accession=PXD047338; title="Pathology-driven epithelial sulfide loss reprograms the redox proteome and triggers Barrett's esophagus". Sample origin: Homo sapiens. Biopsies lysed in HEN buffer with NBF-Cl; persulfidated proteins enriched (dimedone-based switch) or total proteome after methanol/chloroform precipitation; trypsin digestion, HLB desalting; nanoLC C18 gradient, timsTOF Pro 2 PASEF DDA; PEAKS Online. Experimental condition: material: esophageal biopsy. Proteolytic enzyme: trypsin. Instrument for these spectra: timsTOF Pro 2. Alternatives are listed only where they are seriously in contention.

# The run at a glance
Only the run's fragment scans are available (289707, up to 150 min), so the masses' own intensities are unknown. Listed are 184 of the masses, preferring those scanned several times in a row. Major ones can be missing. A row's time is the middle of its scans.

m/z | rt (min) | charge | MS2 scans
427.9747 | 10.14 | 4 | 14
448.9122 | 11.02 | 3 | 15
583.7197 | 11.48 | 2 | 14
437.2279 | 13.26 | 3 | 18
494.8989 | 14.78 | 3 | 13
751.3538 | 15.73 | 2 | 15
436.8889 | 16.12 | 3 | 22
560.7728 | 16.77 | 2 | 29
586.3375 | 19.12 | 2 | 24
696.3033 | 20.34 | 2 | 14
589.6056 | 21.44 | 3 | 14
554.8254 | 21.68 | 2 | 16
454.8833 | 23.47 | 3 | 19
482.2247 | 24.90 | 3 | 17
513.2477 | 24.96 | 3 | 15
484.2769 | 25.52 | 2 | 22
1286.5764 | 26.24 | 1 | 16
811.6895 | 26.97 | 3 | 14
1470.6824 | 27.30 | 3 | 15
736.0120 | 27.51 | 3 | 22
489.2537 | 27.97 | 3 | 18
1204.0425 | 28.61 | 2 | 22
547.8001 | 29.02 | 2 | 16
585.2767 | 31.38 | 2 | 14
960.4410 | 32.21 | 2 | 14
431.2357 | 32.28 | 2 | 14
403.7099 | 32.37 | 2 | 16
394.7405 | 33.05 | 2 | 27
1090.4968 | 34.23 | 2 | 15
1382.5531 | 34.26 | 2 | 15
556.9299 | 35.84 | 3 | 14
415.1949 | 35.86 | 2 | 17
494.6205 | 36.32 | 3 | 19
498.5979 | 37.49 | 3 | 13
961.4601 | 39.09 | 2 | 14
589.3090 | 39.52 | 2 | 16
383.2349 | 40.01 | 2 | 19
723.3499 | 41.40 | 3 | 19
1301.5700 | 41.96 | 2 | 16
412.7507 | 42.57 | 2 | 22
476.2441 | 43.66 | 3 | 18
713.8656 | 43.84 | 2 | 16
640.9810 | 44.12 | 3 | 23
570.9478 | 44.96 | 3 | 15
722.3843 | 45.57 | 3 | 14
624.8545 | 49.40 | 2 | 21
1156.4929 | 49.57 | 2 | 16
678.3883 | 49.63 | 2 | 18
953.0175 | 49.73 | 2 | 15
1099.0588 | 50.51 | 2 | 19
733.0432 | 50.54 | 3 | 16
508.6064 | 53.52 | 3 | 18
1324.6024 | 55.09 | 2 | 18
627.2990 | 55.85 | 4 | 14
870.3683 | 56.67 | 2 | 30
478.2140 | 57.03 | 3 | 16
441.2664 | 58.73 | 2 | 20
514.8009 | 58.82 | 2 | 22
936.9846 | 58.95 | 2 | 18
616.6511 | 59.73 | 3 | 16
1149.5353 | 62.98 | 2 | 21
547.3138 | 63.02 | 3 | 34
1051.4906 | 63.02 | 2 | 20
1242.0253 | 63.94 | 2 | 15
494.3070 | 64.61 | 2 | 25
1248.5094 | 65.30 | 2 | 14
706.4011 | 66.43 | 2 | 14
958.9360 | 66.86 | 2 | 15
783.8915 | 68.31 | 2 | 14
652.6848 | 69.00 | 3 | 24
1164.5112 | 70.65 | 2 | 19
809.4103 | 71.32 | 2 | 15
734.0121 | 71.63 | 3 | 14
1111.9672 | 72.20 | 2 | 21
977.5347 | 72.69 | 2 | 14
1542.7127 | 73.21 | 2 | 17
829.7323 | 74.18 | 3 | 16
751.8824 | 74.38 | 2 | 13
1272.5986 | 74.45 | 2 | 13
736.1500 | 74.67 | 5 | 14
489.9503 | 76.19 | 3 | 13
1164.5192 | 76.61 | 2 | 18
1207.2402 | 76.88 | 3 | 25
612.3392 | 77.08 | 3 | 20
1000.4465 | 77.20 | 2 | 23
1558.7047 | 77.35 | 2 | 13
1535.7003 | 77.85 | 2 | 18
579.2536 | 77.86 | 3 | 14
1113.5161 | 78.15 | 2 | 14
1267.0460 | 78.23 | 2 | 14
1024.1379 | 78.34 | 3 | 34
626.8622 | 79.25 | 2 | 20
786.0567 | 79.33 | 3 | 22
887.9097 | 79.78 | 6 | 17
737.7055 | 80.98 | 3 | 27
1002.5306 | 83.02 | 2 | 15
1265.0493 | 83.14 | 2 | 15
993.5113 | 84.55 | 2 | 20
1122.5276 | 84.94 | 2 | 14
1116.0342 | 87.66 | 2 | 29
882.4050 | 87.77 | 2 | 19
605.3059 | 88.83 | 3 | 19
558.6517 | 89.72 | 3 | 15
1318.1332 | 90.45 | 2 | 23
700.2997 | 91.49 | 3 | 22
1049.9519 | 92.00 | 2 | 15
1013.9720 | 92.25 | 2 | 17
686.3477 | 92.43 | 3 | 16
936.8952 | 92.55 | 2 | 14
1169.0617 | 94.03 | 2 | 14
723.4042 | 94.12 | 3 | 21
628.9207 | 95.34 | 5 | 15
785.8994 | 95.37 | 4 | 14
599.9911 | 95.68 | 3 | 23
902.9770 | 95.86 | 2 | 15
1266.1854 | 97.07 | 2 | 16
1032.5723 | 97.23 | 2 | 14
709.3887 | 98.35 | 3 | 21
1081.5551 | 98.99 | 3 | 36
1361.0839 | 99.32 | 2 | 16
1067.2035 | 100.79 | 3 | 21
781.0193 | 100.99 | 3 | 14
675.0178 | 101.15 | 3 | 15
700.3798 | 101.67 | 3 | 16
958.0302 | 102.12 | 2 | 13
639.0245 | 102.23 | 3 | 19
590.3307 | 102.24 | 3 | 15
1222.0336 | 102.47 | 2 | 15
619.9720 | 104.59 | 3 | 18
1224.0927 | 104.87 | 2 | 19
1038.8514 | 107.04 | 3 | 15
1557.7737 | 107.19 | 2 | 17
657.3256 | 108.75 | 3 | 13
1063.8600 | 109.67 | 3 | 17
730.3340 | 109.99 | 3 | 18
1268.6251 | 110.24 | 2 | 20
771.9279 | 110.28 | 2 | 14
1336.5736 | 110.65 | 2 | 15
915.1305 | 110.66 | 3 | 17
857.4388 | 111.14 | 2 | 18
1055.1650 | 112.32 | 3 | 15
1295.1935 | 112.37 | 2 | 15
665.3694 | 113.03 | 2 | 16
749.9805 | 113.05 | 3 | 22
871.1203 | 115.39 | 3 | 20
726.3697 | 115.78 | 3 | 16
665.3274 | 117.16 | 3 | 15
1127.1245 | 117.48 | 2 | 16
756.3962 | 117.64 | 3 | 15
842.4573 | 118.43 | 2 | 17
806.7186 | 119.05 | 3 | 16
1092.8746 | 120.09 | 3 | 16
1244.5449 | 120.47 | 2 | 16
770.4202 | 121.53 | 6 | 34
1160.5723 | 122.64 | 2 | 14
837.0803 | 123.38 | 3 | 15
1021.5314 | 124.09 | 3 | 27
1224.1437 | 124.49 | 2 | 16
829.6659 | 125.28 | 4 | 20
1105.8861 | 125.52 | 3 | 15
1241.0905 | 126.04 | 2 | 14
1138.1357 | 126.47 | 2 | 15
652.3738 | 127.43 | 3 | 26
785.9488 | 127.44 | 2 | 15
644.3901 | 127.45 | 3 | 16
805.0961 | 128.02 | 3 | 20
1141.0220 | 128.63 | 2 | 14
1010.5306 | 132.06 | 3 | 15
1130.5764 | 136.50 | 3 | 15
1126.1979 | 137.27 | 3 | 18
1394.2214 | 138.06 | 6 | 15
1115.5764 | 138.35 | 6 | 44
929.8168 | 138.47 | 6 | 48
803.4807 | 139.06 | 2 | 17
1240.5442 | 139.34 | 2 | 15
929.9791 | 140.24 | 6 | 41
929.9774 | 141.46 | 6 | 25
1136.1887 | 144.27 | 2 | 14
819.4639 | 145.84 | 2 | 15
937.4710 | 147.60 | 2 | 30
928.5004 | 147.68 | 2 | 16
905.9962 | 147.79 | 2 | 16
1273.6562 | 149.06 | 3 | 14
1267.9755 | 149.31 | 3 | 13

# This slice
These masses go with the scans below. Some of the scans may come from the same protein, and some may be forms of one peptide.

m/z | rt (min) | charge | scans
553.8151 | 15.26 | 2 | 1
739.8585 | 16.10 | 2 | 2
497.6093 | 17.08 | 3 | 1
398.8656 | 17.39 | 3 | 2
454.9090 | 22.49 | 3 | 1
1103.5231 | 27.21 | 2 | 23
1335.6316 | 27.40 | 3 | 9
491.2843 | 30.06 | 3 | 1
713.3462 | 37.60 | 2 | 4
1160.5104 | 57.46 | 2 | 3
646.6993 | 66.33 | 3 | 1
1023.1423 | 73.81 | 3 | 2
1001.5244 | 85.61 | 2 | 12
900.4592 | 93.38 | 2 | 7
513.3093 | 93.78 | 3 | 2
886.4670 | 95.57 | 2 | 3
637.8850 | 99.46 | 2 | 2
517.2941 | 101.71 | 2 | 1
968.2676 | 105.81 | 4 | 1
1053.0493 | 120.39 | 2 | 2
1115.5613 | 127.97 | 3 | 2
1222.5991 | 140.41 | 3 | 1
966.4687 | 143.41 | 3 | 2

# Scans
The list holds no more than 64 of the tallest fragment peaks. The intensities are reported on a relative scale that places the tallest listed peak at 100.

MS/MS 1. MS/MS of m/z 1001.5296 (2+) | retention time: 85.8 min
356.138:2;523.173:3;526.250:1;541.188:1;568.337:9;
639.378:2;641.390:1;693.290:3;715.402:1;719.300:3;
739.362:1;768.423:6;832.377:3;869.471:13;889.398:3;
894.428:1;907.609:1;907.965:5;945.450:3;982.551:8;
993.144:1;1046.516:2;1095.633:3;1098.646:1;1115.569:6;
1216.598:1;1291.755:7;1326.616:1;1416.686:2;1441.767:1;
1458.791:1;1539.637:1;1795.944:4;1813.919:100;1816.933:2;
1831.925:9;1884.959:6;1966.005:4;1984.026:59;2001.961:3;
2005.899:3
Fragment ions: none
Proposed peptides: no confident match

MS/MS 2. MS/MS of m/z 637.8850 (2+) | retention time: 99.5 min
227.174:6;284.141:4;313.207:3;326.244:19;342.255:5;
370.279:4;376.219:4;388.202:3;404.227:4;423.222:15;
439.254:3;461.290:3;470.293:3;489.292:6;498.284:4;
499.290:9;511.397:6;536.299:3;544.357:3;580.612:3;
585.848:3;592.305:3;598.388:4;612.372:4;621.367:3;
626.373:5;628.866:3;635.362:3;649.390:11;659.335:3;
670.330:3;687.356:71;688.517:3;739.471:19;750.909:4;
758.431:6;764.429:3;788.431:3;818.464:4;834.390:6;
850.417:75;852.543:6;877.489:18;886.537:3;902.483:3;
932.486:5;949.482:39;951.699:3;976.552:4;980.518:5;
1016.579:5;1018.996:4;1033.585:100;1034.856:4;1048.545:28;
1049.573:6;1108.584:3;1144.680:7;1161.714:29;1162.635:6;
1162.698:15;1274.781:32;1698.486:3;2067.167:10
Fragment ions: y3 +FEK at 423.222; y4 +I at 536.299; y5 +L at 649.390; y6 +D at 764.429; y7 +I at 877.489; y7^2+ at 439.254; y8 +V at 976.552; y9 +G at 1033.585; b6 at 626.373; b7 +L at 739.471; b8 +I at 852.543; y9-17 at 1016.579; y10-17 at 1144.680; a6 at 598.388
Proposed peptides:
* LKGVIDLIFEK | secure

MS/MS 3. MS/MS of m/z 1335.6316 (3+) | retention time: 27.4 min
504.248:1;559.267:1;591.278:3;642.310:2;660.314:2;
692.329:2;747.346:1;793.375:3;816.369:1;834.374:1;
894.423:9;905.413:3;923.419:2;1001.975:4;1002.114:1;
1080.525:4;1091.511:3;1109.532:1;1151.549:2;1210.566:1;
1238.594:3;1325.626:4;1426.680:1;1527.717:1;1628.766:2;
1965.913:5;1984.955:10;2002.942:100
Fragment ions: y14^2+ at 816.369; y15^2+ +R at 894.423; b19^2+ at 1109.532; y28-18^2+ at 1628.766; precursor^2+ at 2002.942
Proposed peptides:
* LDLFEISQPTEDLEFHGVM(ox)RFYFQDKAAGNFATK, carrying an aluminium ion in place of three protons (+23.958 Da) at an undetermined site | outside chance
* LDLFEISQP(ox)TEDLEFHGVMRFYFQDKAAGNFATK and an aluminium ion in place of three protons (+23.958 Da), position not fixed by the fragments | outside chance
Same sequence; the site is what is uncertain.

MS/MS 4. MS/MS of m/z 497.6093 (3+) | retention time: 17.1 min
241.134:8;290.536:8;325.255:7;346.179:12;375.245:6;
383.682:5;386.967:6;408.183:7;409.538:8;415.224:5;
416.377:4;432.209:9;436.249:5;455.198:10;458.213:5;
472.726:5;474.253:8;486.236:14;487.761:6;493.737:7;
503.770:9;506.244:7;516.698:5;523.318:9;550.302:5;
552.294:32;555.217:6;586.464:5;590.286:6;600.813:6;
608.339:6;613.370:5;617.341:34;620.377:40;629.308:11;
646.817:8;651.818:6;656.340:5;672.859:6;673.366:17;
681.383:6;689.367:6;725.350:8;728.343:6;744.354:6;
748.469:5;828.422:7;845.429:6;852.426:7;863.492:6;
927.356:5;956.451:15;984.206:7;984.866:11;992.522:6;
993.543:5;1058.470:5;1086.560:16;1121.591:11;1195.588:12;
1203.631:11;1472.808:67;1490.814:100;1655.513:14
Fragment ions: y4 at 523.318; y5 +P at 620.377; y6 +K at 748.469; y7 +D at 863.492; y8 +E at 992.522; y10^2+ +LQ at 617.341; y11^2+ +K at 681.383; b11^2+ at 672.859; y8-18^2+ at 487.761; y9-17^2+ at 552.294; y10-18^2+ at 608.339; b6-18 at 725.350; precursor at 1490.814
Proposed peptides:
* EKLQEDKPTFKK | secure

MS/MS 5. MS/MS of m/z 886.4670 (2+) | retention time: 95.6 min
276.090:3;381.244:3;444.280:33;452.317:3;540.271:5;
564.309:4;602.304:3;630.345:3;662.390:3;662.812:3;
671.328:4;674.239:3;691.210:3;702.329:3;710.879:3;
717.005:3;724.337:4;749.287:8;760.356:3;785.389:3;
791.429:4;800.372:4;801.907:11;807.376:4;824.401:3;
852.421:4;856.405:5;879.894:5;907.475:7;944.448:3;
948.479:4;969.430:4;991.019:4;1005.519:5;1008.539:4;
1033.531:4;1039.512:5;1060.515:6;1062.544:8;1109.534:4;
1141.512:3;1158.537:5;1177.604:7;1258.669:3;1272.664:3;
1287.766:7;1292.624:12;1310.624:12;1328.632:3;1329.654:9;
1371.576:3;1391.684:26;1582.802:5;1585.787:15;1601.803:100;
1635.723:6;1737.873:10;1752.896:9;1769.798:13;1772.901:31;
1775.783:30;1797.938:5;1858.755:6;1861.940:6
Fragment ions: y4 at 444.280; y9 at 1005.519; y10 +G at 1062.544; y11 +D at 1177.604; y12 +D at 1292.624; y13 +V at 1391.684; y15 +PL at 1601.803; b4 at 381.244; b9 at 824.401; b13 at 1328.632; b13-18 at 1310.624
Proposed peptides:
* GLPLVDDGGW(kyn)NTVPISK | probable

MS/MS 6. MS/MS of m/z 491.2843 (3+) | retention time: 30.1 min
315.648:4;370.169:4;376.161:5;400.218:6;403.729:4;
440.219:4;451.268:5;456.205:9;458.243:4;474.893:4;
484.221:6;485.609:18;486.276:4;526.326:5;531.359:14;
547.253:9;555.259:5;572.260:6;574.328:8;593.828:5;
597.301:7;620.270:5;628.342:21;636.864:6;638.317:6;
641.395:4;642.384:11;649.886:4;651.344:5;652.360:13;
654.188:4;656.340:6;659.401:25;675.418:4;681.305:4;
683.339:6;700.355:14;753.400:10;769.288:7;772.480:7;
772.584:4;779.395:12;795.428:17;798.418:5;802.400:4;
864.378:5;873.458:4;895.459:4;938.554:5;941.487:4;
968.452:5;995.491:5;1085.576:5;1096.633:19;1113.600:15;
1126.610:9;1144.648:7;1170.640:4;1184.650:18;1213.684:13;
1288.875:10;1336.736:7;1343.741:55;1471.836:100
Fragment ions: y5 at 531.359; y6 +Q at 659.401; y7 +L at 772.480; y10 +EDK at 1144.648; y11^2+ +Q at 636.864; y12 +A at 1343.741; b5 at 572.260; b6 +K at 700.355; b8 +LQ at 941.487; b10 +TA at 1113.600; y6-18 at 641.395; y6-17 at 642.384; y11-17^2+ at 628.342; b4-17 at 440.219; b6-17 at 683.339; b7-18 at 795.428; precursor-17^3+ at 485.609; precursor at 1471.836; int QTAV at 400.218
Proposed peptides:
* KAQEDKLQTAVLK | secure

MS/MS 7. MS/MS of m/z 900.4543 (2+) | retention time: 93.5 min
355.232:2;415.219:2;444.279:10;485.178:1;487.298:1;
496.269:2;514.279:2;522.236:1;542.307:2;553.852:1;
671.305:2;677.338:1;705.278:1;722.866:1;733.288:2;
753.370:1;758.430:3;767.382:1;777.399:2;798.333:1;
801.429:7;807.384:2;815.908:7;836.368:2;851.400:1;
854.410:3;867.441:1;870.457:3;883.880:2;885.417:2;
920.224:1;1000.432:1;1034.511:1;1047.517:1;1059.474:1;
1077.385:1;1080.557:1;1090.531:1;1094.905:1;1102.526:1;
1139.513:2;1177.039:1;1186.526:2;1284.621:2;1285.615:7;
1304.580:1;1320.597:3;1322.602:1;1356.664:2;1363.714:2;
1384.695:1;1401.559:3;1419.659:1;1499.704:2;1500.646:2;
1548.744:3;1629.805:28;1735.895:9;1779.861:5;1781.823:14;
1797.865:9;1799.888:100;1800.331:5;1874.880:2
Fragment ions: y4 at 444.279; y7 +NTV at 758.430; y10 +GGW(diox) at 1090.531; y12 +DD at 1320.597; y13 +V at 1419.659; y15 +PL at 1629.805; b8 at 767.382; b13 at 1356.664; b11-17 at 1139.513; b15-18 at 1548.744
Proposed peptides:
* GLPLVDDGGW(diox)NTVPISK | uncertain

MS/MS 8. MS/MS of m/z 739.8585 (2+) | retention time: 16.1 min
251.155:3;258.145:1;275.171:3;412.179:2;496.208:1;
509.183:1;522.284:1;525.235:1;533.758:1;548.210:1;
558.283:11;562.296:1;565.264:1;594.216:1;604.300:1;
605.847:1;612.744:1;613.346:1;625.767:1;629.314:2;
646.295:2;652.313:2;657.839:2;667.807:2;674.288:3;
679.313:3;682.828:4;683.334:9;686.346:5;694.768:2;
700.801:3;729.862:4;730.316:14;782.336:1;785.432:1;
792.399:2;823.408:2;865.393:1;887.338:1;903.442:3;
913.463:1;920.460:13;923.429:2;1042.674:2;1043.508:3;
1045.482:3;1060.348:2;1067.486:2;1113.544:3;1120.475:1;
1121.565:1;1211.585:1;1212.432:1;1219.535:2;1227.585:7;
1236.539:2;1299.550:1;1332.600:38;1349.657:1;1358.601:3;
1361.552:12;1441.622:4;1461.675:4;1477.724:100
Fragment ions: y2 +QK at 275.171; y5 +PGE at 558.283; y6 +Q at 686.346; y8 +NI at 913.463; y10 +AE at 1113.544; y11 +N at 1227.585; y12^2+ +H at 682.828; b2 +IH at 251.155; b5 +NAE at 565.264; b6 +N at 679.313; b7 +I at 792.399; b8 +Q at 920.460; y2-17 at 258.145; b8-17 at 903.442; precursor at 1477.724; y12^2+ 13C at 683.334
Proposed peptides:
* IHNAENIQPGEQK with an M+1 precursor | probable

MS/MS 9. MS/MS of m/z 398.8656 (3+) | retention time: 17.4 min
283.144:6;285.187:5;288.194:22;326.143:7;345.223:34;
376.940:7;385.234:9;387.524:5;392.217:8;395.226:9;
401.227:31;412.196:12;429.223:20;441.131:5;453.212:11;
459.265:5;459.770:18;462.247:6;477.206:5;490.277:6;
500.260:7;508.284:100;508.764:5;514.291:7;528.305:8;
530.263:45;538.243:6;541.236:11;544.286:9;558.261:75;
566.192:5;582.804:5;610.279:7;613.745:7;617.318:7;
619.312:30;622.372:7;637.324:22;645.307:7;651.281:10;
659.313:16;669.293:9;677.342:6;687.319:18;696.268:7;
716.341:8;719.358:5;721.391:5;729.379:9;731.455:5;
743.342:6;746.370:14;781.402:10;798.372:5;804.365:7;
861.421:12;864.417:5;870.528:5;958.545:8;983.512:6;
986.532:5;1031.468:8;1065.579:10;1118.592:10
Fragment ions: y3 +GLR at 345.223; y4 +Y at 508.284; y5 +E at 637.324; b4 at 429.223; b5 +E at 558.261; b6 +E at 687.319; y4-18 at 490.277; y5-18 at 619.312; b4-17 at 412.196; b5-17 at 541.236; b6-18 at 669.293; a4 at 401.227; a5 at 530.263; a6 at 659.313
Proposed peptides:
* SRANEEYGLR | probable

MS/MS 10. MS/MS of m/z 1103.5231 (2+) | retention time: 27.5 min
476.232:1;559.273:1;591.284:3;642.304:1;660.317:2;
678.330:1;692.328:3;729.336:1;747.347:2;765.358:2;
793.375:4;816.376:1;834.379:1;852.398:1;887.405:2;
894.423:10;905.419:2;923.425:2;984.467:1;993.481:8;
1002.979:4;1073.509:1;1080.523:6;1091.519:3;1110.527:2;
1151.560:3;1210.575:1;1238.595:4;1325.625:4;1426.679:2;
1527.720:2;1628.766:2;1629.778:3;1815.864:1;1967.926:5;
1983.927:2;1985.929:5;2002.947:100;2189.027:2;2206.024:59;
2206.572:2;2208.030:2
Fragment ions: none
Proposed peptides: no peptide assigned

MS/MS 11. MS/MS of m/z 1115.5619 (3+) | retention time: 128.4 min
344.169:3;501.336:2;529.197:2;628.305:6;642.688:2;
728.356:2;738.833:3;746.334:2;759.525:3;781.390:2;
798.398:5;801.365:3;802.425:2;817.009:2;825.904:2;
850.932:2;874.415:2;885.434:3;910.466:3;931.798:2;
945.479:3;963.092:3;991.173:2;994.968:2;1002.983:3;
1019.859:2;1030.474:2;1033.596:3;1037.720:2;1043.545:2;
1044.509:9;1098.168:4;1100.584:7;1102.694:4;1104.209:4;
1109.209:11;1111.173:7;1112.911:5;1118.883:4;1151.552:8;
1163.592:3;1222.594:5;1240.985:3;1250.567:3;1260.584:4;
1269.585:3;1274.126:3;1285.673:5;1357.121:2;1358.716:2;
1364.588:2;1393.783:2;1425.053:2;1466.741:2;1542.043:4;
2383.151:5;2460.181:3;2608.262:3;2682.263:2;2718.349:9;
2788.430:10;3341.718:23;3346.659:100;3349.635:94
Fragment ions: y4 at 501.336; y7 +EGD at 802.425; y10 +GLQ at 1100.584; y19^2+ at 1030.474; y24^2+ at 1274.126; b7 at 628.305; b9 +GI at 798.398; b10 +F at 945.479; b14 at 1285.673; y23-17 at 2383.151
Proposed peptides:
* LAGGN(deam)DVGIFVAGIQEGTSAEQEGLQEGDQILK | uncertain

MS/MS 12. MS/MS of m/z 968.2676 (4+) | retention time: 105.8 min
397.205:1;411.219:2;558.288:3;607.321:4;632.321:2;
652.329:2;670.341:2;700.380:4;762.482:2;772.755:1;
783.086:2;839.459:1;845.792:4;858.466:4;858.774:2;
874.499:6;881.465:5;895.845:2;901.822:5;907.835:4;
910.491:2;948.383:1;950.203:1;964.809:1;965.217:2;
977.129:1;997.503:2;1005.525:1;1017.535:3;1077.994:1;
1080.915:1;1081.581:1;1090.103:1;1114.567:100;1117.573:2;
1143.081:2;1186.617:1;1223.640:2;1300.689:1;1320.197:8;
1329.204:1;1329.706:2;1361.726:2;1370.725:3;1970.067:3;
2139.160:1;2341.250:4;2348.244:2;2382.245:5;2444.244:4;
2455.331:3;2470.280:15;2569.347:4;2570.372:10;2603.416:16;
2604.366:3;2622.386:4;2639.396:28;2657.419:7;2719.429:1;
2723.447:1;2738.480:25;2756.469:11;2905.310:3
Fragment ions: none
Proposed peptides: no reliable match

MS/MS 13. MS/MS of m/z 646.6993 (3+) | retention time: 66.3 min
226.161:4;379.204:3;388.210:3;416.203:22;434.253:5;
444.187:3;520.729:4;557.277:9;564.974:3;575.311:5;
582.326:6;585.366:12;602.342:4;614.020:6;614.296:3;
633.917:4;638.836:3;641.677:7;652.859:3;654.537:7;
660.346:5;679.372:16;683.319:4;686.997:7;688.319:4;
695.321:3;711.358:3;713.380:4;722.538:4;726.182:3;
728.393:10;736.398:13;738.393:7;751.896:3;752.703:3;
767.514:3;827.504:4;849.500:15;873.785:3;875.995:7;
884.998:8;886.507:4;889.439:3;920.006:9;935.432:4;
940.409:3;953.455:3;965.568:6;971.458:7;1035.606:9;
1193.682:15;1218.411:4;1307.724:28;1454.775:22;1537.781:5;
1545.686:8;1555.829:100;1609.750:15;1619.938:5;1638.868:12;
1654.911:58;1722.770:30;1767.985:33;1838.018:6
Fragment ions: y5 at 585.366; y7 +NK at 827.504; y9 +AH at 1035.606; y11 +SA at 1193.682; y12 +N at 1307.724; y13 +F at 1454.775; y14 +T at 1555.829; y15 +V at 1654.911; y16 +L at 1767.985; y17^2+ +A at 920.006; y16-17^2+ at 875.995; b7-17 at 728.393
Proposed peptides:
* VALVTFNSAAHNKPSLIR | secure

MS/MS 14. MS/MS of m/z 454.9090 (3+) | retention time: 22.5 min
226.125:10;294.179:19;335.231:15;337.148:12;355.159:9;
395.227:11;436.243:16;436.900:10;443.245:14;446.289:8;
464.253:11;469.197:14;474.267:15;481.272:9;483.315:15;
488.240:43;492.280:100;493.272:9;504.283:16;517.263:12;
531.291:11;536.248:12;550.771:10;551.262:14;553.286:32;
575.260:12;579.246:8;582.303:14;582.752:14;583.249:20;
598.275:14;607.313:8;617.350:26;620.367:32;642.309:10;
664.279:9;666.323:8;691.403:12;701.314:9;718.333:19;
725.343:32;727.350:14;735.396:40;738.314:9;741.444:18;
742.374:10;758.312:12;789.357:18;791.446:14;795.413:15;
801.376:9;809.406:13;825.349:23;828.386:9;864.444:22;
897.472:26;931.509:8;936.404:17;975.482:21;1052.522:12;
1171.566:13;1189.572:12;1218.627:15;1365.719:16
Against scan 4, the neutral mass is about 128.10 Da lighter. Shifted by that mass: scan 4's y4 to 395.227 (y3 here), y5 to 492.280 (y4 here), y6 to 620.367 (y5 here), y7 to 735.396 (y6 here).
Fragment ions: y2 +FK at 294.179; y3 +T at 395.227; y4 +P at 492.280; y5 +K at 620.367; y6 +D at 735.396; y7 +E at 864.444; y10^2+ +KLQ at 617.350; y4-18 at 474.267; y8-17 at 975.482; y8-17^2+ at 488.240; b4-18 at 481.272; b6-18 at 725.343; b9-17 at 1052.522
Proposed peptides:
* EKLQEDKPTFK | secure

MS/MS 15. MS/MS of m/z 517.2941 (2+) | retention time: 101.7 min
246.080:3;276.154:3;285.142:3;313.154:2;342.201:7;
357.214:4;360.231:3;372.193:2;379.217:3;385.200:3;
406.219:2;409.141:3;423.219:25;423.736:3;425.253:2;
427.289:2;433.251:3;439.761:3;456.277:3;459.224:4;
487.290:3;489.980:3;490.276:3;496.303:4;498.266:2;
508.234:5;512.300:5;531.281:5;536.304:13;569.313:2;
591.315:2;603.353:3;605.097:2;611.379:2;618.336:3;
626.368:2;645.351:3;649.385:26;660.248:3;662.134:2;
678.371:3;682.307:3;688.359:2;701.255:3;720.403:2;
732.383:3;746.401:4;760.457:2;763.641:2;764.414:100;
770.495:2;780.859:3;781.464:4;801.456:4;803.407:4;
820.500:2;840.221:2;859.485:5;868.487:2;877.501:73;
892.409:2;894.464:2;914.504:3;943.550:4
Relative to scan 2, the neutral mass is about 241.18 Da lighter. Shared peaks include scan 2's y3, y4, y5, y6 and y7. Shifted by that mass: that scan's b6 to 385.200 (b4 here).
Fragment ions: y2 +EK at 276.154; y3 +F at 423.219; y4 +I at 536.304; y5 +L at 649.385; y6 +D at 764.414; y7 +I at 877.501; b4 at 385.200; b6 +LI at 611.379; y6-18 at 746.401; y7-18 at 859.485; a4 at 357.214; int IDL at 342.201
Proposed peptides:
* GVIDLIFEK | secure

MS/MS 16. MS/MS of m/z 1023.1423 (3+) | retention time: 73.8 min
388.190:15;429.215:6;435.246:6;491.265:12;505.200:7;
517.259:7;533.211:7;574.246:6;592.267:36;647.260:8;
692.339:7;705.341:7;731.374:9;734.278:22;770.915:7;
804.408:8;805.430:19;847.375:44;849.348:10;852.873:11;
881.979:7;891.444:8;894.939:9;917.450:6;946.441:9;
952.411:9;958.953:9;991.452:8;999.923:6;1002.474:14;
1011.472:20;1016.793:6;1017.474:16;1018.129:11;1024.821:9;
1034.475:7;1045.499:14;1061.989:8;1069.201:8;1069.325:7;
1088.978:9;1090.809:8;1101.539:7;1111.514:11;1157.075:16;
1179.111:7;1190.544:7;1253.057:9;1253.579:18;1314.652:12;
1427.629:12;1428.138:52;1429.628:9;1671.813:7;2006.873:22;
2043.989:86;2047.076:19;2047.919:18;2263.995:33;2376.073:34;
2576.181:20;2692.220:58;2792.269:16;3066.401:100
Fragment ions: none
Proposed peptides: no reliable match

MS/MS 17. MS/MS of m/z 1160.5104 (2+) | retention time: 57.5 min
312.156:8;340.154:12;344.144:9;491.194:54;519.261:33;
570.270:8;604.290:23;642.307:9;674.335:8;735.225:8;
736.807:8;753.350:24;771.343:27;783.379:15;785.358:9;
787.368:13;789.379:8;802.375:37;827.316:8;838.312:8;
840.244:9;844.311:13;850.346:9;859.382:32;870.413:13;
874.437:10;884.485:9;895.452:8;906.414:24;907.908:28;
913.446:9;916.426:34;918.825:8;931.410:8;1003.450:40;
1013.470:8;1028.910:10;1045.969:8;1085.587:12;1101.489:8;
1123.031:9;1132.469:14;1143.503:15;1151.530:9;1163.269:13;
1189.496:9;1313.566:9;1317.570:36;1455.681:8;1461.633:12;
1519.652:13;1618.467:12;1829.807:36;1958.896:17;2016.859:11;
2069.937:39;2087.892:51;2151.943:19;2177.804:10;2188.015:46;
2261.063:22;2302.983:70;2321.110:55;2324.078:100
Fragment ions: y4 at 491.194; y5 +I at 604.290; y7 +PT at 802.375; y8 +G at 859.382; y9 +G at 916.426; y10 +S at 1003.450; b5 at 519.261; b9 at 787.368; b11 +SG at 931.410; b15 at 1189.496; b17 +GA at 1317.570; b19 +SG at 1461.633; b23 at 1829.807; b24 +E at 1958.896; b25 +E at 2087.892; y3-18 at 344.144; b25-18 at 2069.937; precursor-18^2+ at 1151.530; int PTIEE at 570.270
Proposed peptides:
* LYQGGPGGGSGGGGSGASGGPTIEEVD | probable

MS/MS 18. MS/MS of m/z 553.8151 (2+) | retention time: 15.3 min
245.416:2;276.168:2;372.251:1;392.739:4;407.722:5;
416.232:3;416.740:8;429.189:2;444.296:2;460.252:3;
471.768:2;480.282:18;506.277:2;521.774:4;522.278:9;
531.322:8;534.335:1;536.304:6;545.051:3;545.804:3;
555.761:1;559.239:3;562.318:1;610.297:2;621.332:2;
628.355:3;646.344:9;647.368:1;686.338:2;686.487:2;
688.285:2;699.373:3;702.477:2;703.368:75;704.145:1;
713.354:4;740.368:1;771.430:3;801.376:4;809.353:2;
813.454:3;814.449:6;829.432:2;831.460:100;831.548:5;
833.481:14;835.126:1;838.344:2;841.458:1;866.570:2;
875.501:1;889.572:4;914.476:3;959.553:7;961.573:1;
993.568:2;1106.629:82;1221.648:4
Fragment ions: y4 at 444.296; y5 +S at 531.322; y6 +D at 646.344; y7 +G at 703.368; y8 +K at 831.460; y8^2+ at 416.232; y9 +K at 959.553; y9^2+ at 480.282; b2 +FK at 276.168; y7-17 at 686.338; y8-18 at 813.454; y8-17^2+ at 407.722; y9-17^2+ at 471.768
Proposed peptides:
* FKKGDSVGLR | secure

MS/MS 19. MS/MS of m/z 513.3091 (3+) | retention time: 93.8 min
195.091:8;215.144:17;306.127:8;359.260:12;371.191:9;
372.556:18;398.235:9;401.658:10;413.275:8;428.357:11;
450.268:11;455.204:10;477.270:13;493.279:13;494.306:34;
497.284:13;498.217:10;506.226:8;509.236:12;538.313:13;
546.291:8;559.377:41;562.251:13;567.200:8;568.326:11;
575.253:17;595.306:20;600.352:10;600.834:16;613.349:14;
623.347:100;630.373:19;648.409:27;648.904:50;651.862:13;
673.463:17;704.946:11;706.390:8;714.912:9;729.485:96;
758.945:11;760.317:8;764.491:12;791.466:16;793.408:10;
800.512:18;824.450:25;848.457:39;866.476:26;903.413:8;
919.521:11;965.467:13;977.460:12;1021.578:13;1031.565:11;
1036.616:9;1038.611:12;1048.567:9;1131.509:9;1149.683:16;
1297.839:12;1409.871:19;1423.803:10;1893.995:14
Fragment ions: y3 +VLK at 359.260; y5 +SL at 559.377; y7 +GL at 729.485; y8 +A at 800.512; y12^2+ at 648.409; y13^2+ +L at 704.946; b8 at 866.476; b4-18 at 494.306; b5-18 at 623.347; b8-18 at 848.457; b10-18 at 1048.567; int LSLV at 413.275
Proposed peptides:
* ELLREPAGLSLVLK | secure

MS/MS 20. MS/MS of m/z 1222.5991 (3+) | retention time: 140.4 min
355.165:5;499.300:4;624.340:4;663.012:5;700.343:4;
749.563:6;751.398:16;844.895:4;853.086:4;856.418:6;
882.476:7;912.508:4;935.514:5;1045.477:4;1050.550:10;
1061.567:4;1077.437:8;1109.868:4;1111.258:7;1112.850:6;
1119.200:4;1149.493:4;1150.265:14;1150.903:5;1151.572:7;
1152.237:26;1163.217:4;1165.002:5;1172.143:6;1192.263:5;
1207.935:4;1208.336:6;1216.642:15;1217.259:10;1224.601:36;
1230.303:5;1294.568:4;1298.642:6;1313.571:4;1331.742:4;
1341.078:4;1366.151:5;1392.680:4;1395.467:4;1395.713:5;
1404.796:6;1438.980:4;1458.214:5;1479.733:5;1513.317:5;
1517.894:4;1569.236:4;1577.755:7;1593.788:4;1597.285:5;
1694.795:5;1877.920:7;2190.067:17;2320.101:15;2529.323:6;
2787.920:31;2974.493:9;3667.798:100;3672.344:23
Fragment ions: y6 at 751.398; y8 +AI at 935.514; b25^2+ at 1366.151; b27^2+ +AI at 1458.214
Proposed peptides:
* TIPEAEKSPLM(ox)SEFQSQISSNPELAAIFESIQK | uncertain
* TIPEAEKSPLMSEFQSQISSNP(ox)ELAAIFESIQK | outside chance
Same sequence; the site is what is uncertain.

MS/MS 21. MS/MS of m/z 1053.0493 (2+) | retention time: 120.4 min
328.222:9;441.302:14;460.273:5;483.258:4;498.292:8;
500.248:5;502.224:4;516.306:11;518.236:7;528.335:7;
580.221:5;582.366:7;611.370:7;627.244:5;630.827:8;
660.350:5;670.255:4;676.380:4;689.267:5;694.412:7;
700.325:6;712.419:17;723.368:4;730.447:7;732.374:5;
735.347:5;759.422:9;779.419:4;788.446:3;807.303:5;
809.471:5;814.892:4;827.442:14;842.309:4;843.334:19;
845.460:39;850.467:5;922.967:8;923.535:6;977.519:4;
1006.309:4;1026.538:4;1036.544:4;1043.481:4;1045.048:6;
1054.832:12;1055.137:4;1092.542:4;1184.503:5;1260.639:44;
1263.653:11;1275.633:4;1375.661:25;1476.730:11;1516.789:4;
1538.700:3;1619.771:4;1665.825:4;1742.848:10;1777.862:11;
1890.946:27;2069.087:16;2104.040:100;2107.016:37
Fragment ions: y4 at 460.273; y6 +AE at 660.350; y7 +V at 759.422; y9 +FA at 977.519; y10 +D at 1092.542; y12 +PA at 1260.639; y12^2+ at 630.827; y13 +D at 1375.661; y14 +T at 1476.730; y17 +LST at 1777.862; y18 +L at 1890.946; b3 +TIL at 328.222; b4 +L at 441.302; b5 +S at 528.335; b7 +TT at 730.447; b8 +D at 845.460; b12 at 1275.633; b15 +AVA at 1516.789; b6-18 at 611.370; b7-18 at 712.419; b8-18 at 827.442; int PADFA at 502.224
Proposed peptides:
* TILLSTTDPADFAVAEALEK | secure

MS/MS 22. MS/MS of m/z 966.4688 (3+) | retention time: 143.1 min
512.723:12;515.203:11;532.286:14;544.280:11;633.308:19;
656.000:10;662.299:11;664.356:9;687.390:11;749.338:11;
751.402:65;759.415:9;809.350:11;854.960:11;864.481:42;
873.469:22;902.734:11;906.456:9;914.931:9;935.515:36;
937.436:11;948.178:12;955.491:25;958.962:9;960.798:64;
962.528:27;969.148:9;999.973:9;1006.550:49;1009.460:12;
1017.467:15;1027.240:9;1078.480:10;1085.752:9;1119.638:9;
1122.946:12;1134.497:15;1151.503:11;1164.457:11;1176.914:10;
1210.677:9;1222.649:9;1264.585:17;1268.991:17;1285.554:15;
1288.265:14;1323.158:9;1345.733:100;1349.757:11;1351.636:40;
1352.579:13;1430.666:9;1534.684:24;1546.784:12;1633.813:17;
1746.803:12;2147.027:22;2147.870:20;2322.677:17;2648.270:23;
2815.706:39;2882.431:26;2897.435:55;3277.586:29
Fragment ions: y6 at 751.402; y7 +I at 864.481; y8 +A at 935.515; y9 +A at 1006.550; y10 +L at 1119.638; y12 +PE at 1345.733; b10 at 1151.503; b11 +I at 1264.585; b20 at 2147.027; y12-18^2+ at 664.356; b14-18 at 1534.684; precursor-17^3+ at 960.798
Proposed peptides:
* SPLM(ox)SEFQSQISSNPELAAIFESIQK | probable

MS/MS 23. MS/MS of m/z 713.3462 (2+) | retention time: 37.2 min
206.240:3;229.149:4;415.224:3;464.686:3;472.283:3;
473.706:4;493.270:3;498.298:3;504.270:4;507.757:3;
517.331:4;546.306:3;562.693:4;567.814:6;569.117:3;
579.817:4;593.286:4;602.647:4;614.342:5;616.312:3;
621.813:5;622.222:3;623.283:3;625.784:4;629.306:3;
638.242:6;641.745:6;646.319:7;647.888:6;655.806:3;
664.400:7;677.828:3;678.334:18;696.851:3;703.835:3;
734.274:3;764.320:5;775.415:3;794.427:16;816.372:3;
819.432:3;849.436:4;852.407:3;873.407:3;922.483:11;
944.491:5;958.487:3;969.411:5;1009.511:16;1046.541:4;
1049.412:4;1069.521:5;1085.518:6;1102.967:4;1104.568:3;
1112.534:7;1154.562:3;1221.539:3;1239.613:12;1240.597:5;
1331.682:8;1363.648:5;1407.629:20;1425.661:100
Fragment ions: y4 at 517.331; y5 +F at 664.400; y7 +EE at 922.483; y8 +S at 1009.511; y10 +TE at 1239.613; precursor at 1425.661
Proposed peptides:
* GETESEEFEKLK | probable

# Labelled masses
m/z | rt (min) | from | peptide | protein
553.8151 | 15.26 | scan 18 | FKKGDSVGLR | TJP2
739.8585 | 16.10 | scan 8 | IHNAENIQPGEQK with an M+1 precursor | EIF4G1
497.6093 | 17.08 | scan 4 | EKLQEDKPTFKK | CALD1
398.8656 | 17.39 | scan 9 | SRANEEYGLR | TJP2
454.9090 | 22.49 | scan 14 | EKLQEDKPTFK | CALD1
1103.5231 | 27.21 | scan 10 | no label | -
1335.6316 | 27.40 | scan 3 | LDLFEISQPTEDLEFHGVM(ox)RFYFQDKAAGNFATK with an aluminium ion in place of three protons (+23.958 Da) (unlocalised) (only a guess) | AFDN, if the peptide is right
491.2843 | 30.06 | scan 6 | KAQEDKLQTAVLK | CALD1
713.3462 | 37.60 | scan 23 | GETESEEFEKLK | CALD1
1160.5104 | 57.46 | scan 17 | LYQGGPGGGSGGGGSGASGGPTIEEVD | HSPA2
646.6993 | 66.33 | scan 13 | VALVTFNSAAHNKPSLIR | CAND1
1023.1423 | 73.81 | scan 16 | no label | -
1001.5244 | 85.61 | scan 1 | no label | -
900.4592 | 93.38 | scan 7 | GLPLVDDGGW(diox)NTVPISK (only a guess) | EIF4G1, if the peptide is right
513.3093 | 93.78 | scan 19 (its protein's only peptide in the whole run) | ELLREPAGLSLVLK | CNKSR1 (rests on one peptide)
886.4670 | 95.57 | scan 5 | GLPLVDDGGW(kyn)NTVPISK | EIF4G1
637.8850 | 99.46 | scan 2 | LKGVIDLIFEK | EIF4G1
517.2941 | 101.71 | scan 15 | GVIDLIFEK | EIF4G1
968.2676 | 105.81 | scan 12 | no label | -
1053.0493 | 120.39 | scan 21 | TILLSTTDPADFAVAEALEK | AFDN
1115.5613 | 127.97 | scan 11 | LAGGN(deam)DVGIFVAGIQEGTSAEQEGLQEGDQILK (only a guess) | TJP2, if the peptide is right
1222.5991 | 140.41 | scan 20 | TIPEAEKSPLM(ox)SEFQSQISSNPELAAIFESIQK (only a guess) | CAND1, if the peptide is right
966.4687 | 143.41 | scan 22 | SPLM(ox)SEFQSQISSNPELAAIFESIQK | CAND1

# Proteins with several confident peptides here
- Scans 2, 5, 8 and 15: 4 peptides of Eukaryotic translation initiation factor 4 gamma 1 (EIF4G1, Q04637). These scans cover residues 581-593, 794-804 and 1043-1059 of its 1599 residues. Scan 7 may belong here too.
- Scans 4, 6, 14 and 23: 4 peptides of Caldesmon (CALD1, Q05682). These scans cover residues 422-434, 449-460 and 544-555 of its 793 residues.
- Scans 9 and 18: 2 peptides of Tight junction protein 2 (TJP2, Q9UDY2). These scans cover residues 313-322 and 515-524 of its 1190 residues. Scan 11 may belong here too.
- Scans 13 and 22: 2 peptides of Cullin-associated NEDD8-dissociated protein 1 (CAND1, Q86VP6). These scans cover residues 1025-1042 and 1192-1217 of its 1230 residues. Scan 20 may belong here too.